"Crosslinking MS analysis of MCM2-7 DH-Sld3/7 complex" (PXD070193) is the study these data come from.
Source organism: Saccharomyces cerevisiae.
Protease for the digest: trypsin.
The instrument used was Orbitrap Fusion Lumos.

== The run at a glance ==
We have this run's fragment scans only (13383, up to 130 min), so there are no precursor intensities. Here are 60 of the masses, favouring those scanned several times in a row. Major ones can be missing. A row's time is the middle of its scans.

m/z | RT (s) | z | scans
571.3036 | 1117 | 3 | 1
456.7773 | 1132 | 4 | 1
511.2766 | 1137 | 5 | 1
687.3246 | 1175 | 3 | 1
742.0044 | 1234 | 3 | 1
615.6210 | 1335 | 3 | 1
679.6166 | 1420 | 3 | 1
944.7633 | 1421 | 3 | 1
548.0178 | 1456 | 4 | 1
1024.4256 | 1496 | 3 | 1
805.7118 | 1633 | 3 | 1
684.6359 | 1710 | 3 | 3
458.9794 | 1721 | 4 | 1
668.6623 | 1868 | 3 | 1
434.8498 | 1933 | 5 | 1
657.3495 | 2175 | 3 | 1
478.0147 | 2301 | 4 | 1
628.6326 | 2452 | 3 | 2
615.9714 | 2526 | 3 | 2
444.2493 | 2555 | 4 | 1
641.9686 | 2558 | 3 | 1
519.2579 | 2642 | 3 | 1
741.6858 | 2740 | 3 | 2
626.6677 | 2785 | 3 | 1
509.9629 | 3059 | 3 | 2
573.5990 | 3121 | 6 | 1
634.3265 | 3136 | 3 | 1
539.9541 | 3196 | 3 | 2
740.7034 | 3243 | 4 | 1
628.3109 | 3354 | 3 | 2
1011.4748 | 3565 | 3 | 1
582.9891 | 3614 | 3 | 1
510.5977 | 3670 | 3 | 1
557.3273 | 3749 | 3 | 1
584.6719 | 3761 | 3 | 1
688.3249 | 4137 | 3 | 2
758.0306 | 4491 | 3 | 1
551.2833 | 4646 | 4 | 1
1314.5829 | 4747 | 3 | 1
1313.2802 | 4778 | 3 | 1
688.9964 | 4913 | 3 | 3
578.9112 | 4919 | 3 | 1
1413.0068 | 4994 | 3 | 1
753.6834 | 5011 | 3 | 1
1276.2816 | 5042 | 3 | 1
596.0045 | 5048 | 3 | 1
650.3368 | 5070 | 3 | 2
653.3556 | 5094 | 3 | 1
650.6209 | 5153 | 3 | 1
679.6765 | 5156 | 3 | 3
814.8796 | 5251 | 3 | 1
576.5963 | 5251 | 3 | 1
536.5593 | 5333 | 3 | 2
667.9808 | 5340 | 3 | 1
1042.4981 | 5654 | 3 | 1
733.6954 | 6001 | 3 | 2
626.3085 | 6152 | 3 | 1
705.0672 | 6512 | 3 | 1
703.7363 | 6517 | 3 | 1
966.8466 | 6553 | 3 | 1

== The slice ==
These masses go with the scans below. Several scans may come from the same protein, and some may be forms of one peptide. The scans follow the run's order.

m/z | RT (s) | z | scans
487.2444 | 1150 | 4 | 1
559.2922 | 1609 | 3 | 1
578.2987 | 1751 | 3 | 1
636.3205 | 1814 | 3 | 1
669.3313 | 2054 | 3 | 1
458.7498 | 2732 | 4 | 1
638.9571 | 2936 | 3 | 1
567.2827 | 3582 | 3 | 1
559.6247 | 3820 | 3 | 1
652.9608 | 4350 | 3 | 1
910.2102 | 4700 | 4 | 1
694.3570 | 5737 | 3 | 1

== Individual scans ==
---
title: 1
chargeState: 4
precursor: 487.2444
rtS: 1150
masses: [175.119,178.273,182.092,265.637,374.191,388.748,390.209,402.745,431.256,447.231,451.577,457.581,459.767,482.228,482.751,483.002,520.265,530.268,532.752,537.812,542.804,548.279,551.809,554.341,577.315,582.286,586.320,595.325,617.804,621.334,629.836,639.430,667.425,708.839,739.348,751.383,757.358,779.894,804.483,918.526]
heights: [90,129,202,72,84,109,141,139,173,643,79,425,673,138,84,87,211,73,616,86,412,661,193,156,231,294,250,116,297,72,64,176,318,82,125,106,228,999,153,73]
First choice: GSSGVGLT[Dehydrated]AAVTTDRETGER
Confidence: 40%
Alternatives: none of these, probability 60%
Fragment matches: 175.119 is y1, 374.191 is y6^2+, 482.228 is y8^2+, 520.265 is y15^3+, 532.752 is y9^2+, 582.286 is y10^2+, 617.804 is y11^2+, 751.383 is y14^2+, 779.894 is y15^2+

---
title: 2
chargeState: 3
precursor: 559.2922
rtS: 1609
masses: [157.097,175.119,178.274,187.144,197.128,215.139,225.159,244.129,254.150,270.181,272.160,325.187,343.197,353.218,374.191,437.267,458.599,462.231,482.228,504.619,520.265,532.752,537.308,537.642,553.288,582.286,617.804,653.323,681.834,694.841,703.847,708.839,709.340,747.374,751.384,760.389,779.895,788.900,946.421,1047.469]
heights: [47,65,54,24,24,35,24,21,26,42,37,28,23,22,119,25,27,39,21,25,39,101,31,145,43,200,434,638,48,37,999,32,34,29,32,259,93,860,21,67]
First choice: VGLTAAVTTDRETGER
Confidence: 99%
Alternatives: none in contention
Fragment matches: 157.097 is b2, 175.119 is y1, 187.144 is int LT-CO, 197.128 is int LT-H2O, 215.139 is int LT, 244.129 is int TAA, 254.150 is int GLT-H2O, 270.181 is b3, 272.160 is int GLT, 343.197 is int GLTA, 353.218 is b4-H2O, 374.191 is y6^2+, 462.231 is y4, 482.228 is y8^2+, 532.752 is y9^2+, 553.288 is precursor-H2O^3+, 582.286 is y10^2+, 617.804 is y11^2+, 653.323 is y12^2+, 694.841 is y13-H2O^2+, 703.847 is y13^2+, 747.374 is y6, 751.384 is b15^2+, 760.389 is y14^2+, 779.895 is y15-H2O^2+, 788.900 is y15^2+, 946.421 is y8-NH3, 1047.469 is y9-NH3

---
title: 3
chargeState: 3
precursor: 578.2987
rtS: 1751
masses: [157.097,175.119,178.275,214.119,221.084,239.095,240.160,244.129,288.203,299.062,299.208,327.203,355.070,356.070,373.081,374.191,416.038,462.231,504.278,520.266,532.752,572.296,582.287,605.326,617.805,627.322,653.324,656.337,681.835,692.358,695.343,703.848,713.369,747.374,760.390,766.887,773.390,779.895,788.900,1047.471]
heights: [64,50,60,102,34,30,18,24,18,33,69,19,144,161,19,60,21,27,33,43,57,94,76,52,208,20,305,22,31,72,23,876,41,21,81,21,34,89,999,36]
Against scan 2, the neutral mass is about 57.02 Da heavier. Shared peaks include that scan's y6^2+, y9^2+, y10^2+, y11^2+, y12^2+, y13^2+, y14^2+ and y15^2+. Moved by the same mass, divided by the ion's charge: scan 2's b2 to 214.119 (b3 here), b3 to 327.203 (b4 here), b15^2+ to 779.895 (b16^2+ here).
First choice: GVGLTAAVTTDRETGER
Confidence: 99%
Alternatives: none in contention
Fragment matches: 157.097 is b2, 175.119 is y1, 214.119 is b3, 244.129 is int TAA, 299.208 is a4, 327.203 is b4, 374.191 is y6^2+, 462.231 is y4, 532.752 is y9^2+, 572.296 is precursor-H2O^3+, 582.287 is y10^2+, 617.805 is y11^2+, 627.322 is b13-H2O^2+, 653.324 is y12^2+, 703.848 is y13^2+, 747.374 is y6, 760.390 is y14^2+, 779.895 is b16^2+, 788.900 is y15^2+, 1047.471 is y9-NH3

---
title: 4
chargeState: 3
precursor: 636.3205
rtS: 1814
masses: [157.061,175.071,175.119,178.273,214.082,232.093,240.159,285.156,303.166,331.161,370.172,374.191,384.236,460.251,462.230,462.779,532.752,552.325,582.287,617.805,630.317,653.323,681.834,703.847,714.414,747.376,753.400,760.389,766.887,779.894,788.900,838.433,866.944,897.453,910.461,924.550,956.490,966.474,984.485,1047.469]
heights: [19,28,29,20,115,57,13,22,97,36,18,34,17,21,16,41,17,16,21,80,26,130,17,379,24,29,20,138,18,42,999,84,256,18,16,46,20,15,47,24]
Compared with scan 3, this peptide measures about 174.07 Da heavier. Recurring here: that scan's y6^2+, y9^2+, y10^2+, y11^2+, y12^2+, y13^2+, y14^2+ and y15^2+. Moved by the same mass: that scan's b2 to 331.161 (b4 here).
First choice: SSGVGLTAAVTTDRETGER
Confidence: 99%
Alternatives: none in contention
Fragment matches: 157.061 is b2-H2O, 175.071 is b2, 175.119 is y1, 214.082 is b3-H2O, 232.093 is b3, 303.166 is a4, 331.161 is b4, 370.172 is b5-H2O, 374.191 is y6^2+, 462.230 is y4, 532.752 is y9^2+, 582.287 is y10^2+, 617.805 is y11^2+, 630.317 is precursor-H2O^3+, 653.323 is y12^2+, 703.847 is y13^2+, 747.376 is y6, 760.389 is y14^2+, 779.894 is y15-H2O^2+, 788.900 is y15^2+, 838.433 is y16^2+, 866.944 is y17^2+, 910.461 is y18^2+, 1047.469 is y9-NH3

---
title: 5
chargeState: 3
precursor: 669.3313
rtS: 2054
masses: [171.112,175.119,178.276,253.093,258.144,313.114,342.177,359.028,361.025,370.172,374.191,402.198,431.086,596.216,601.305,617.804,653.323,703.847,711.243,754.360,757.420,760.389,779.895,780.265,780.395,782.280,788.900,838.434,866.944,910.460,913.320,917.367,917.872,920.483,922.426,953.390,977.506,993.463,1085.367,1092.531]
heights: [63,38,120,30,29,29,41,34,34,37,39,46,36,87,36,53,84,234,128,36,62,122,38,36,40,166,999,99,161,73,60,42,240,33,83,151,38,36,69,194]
Compared with scan 4, this peptide measures about 99.03 Da heavier. Recurring here: that scan's y11^2+, y12^2+, y13^2+, y14^2+, y15^2+, y16^2+, y17^2+ and y18^2+.
First choice: [Acetyl]-GSSGVGLTAAVTTDRETGER
Confidence: 85%
Alternatives: none of these, probability 15%
Fragment matches: 171.112 is int GL, 175.119 is y1, 313.114 is b4-H2O, 374.191 is y6^2+, 617.804 is y11^2+, 653.323 is y12^2+, 703.847 is y13^2+, 760.389 is y14^2+, 779.895 is y15-H2O^2+, 780.395 is y15-H2O^2+ 13C, 788.900 is y15^2+, 838.434 is y16^2+, 866.944 is y17^2+, 910.460 is y18^2+

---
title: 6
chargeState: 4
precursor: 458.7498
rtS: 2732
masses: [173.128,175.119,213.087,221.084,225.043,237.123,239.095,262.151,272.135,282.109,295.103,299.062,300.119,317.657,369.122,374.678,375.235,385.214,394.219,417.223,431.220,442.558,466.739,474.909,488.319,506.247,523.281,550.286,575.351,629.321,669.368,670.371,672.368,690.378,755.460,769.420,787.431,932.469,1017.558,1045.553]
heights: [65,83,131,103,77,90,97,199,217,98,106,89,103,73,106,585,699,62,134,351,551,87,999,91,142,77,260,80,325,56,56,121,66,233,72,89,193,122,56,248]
First choice: RDPHQNIALPDSLLSR
Confidence: 99%
Alternatives: none in contention
Fragment matches: 175.119 is y1, 213.087 is int DP, 262.151 is y2, 272.135 is b2, 282.109 is int PDS-H2O, 300.119 is int PDS, 317.657 is b5^2+, 374.678 is b6^2+, 375.235 is y3, 385.214 is y7-H2O^2+, 394.219 is y7^2+, 431.220 is b7^2+, 466.739 is b8^2+, 488.319 is y4, 506.247 is b4, 523.281 is b9^2+, 575.351 is y5, 629.321 is b11^2+, 672.368 is y6-H2O, 690.378 is y6, 769.420 is y7-H2O, 787.431 is y7, 932.469 is b8, 1017.558 is a9, 1045.553 is b9

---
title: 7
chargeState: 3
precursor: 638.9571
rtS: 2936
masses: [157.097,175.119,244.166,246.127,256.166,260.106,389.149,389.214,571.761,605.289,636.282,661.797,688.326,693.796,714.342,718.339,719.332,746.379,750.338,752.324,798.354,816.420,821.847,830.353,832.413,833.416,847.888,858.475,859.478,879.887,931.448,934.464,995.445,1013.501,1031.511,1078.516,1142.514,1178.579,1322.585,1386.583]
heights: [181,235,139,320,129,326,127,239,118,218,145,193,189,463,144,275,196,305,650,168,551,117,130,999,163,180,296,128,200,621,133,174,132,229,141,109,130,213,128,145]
First choice: GVVC[Carbamidomethyl]IDEFDKM[Oxidation]TDVDR
Confidence: 99%
Alternatives: none in contention
Fragment matches: 157.097 is b2, 175.119 is y1, 256.166 is b3, 260.106 is int VC[Carbamidomethyl], 389.149 is int C[Carbamidomethyl]ID, 389.214 is y3, 571.761 is y9^2+, 605.289 is y5, 636.282 is y10^2+, 661.797 is y11-CH4SO^2+, 688.326 is y6-CH4SO, 693.796 is y11^2+, 718.339 is y12-CH4SO^2+, 750.338 is y12^2+, 752.324 is y6, 798.354 is y13-CH4SO^2+, 816.420 is y7-CH4SO, 821.847 is y13-NH3^2+, 830.353 is y13^2+, 847.888 is y14-CH4SO^2+, 879.887 is y14^2+, 931.448 is y8-CH4SO, 995.445 is y8, 1078.516 is y9-CH4SO, 1142.514 is y9, 1322.585 is y11-CH4SO, 1386.583 is y11

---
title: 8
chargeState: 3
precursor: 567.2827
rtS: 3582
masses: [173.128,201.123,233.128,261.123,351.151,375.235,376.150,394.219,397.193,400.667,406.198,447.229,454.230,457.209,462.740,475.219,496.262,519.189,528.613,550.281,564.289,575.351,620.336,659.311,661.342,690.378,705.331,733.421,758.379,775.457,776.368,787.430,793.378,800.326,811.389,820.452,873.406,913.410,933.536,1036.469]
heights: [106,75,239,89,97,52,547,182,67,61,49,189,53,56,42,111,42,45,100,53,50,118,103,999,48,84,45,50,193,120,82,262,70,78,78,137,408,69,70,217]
First choice: DPHQNIALPDSLLSR + an aluminium ion in place of three protons (+23.958 Da) (site open)
Confidence: 40%
Alternatives: none of these, probability 60%
Fragment matches: 375.235 is y3, 394.219 is y7^2+, 400.667 is b7^2+, 457.209 is b8^2+, 575.351 is y5, 690.378 is y6, 787.430 is y7, 800.326 is b7, 913.410 is b8

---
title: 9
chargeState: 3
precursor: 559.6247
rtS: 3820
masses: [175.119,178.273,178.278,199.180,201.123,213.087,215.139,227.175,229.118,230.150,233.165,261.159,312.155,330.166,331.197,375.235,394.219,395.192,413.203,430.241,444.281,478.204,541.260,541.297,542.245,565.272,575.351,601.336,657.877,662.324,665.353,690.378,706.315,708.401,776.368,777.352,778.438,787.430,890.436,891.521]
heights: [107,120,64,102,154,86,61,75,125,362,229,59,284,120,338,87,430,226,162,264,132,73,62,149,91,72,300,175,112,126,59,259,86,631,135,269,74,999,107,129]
Compared with scan 6, this peptide measures about 155.12 Da lighter. Recurring here: that scan's y1, y3, y5, y6, y7 and y7^2+. Shifted by that mass: that scan's b8 to 777.352 (b7 here), b9 to 890.436 (b8 here).
First choice: DPHQN[Deamidated]IALPDSLLSR
Confidence: 95%
Alternatives: none in contention
Fragment matches: 175.119 is y1, 213.087 is b2, 375.235 is y3, 394.219 is y7^2+, 413.203 is int LPDS, 478.204 is b4, 575.351 is y5, 662.324 is int PHQN[Deamidated]IA, 690.378 is y6, 706.315 is b6, 777.352 is b7, 787.430 is y7, 890.436 is b8

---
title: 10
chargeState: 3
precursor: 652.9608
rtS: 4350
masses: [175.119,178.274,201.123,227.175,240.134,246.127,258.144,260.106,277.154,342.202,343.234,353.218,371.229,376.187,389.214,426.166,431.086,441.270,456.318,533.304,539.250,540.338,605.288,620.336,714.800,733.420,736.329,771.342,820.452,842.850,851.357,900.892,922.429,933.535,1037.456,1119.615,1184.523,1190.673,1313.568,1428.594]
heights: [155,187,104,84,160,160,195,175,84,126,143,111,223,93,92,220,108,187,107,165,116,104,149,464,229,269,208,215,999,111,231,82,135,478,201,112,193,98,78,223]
Against scan 7, this peptide measures about 42.01 Da heavier. Recurring here: scan 7's y1, y3 and y5. Shifted by that mass, divided by the ion's charge: that scan's y8 to 1037.456, y9 to 1184.523, y11 to 1428.594, y11^2+ to 714.800, y12^2+ to 771.342.
First choice: GVVC[Carbamidomethyl]IDEFDK[Carboxymethyl]MTDVDR
Confidence: 75%
Alternatives: none of these, probability 25%
Fragment matches: 175.119 is y1, 389.214 is y3, 605.288 is y5, 714.800 is y11^2+, 736.329 is y6, 771.342 is y12^2+, 842.850 is y13-NH3^2+, 851.357 is y13^2+, 900.892 is y14^2+, 922.429 is y7, 1037.456 is y8, 1184.523 is y9, 1313.568 is y10, 1428.594 is y11

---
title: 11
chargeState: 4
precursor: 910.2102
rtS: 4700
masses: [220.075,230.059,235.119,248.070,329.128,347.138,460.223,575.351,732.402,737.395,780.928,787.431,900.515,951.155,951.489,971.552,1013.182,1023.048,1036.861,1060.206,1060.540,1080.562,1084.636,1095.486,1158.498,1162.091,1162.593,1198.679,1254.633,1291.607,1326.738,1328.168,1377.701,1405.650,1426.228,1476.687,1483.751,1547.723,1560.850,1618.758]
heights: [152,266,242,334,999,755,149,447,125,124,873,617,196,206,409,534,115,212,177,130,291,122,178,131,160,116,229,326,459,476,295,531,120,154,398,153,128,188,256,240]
First choice: C[Carbamidomethyl]SVIAAANPVFGQYDVNRDPHQNIALPDSLLSR
Confidence: 99%
Alternatives: none in contention
Fragment matches: 220.075 is a2, 230.059 is b2-H2O, 235.119 is int PH, 248.070 is b2, 329.128 is b3-H2O, 347.138 is b3, 460.223 is b4, 575.351 is y5, 732.402 is y13^2+, 780.928 is y14^2+, 787.431 is y7, 900.515 is y8, 971.552 is y9, 1023.048 is y18^2+, 1060.206 is y29^3+, 1060.540 is y29^3+ 13C, 1080.562 is y19^2+, 1084.636 is y10, 1162.091 is y20^2+, 1162.593 is y20^2+ 13C, 1198.679 is y11, 1254.633 is y22^2+, 1326.738 is y12, 1328.168 is y23^2+, 1377.701 is y24^2+, 1560.850 is y14

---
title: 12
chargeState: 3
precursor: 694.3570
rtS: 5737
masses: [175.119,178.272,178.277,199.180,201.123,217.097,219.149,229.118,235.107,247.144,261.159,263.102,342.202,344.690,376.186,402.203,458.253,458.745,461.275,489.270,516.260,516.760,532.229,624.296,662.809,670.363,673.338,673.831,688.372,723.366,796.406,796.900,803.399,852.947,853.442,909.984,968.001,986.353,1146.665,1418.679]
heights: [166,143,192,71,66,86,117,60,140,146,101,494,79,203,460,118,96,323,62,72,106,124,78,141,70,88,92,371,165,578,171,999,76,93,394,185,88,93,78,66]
First choice: FDLLFVVTDDIN[Deamidated]EIRDR
Confidence: 99%
Alternatives: none in contention
Fragment matches: 175.119 is y1, 201.123 is int VT, 219.149 is int FV-CO, 229.118 is int DL, 235.107 is a2, 247.144 is int FV, 261.159 is int LF, 263.102 is b2, 342.202 is int DLL, 344.690 is y5^2+, 376.186 is b3, 402.203 is y6^2+, 458.745 is y7^2+, 461.275 is a4, 489.270 is b4, 516.260 is y8^2+, 516.760 is y8^2+ 13C, 624.296 is y10^2+, 670.363 is y5-H2O, 673.831 is y11^2+, 688.372 is y5, 723.366 is y12^2+, 796.900 is y13^2+, 803.399 is y6, 853.442 is y14^2+, 909.984 is y15^2+

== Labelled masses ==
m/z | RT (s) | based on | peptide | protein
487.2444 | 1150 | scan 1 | GSSGVGLT[Dehydrated]AAVTTDRETGER (only a guess) | MCM3, if the peptide is right
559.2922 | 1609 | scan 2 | VGLTAAVTTDRETGER | MCM3
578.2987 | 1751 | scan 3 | GVGLTAAVTTDRETGER | MCM3
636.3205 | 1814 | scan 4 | SSGVGLTAAVTTDRETGER | MCM3
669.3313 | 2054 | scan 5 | [Acetyl]-GSSGVGLTAAVTTDRETGER | MCM3
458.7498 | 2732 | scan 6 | RDPHQNIALPDSLLSR | MCM3
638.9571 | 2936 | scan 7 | GVVC[Carbamidomethyl]IDEFDKM[Oxidation]TDVDR | MCM3
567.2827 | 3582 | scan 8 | DPHQNIALPDSLLSR + an aluminium ion in place of three protons (+23.958 Da) (site open) (only a guess) | MCM3, if the peptide is right
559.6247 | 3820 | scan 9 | DPHQN[Deamidated]IALPDSLLSR | MCM3
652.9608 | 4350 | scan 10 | GVVC[Carbamidomethyl]IDEFDK[Carboxymethyl]MTDVDR (uncertain) | MCM3, if the peptide is right
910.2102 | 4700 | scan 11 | C[Carbamidomethyl]SVIAAANPVFGQYDVNRDPHQNIALPDSLLSR | MCM3
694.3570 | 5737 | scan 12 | FDLLFVVTDDIN[Deamidated]EIRDR | MCM3

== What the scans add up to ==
- Scans 2, 3, 4, 5, 6, 7, 9, 11 and 12: 9 peptides of DNA replication licensing factor MCM3 (MCM3, P24279). These scans cover residues 436-455, 468-483 and 510-559 of its 971 residues. Scans 1, 8 and 10 may belong here too.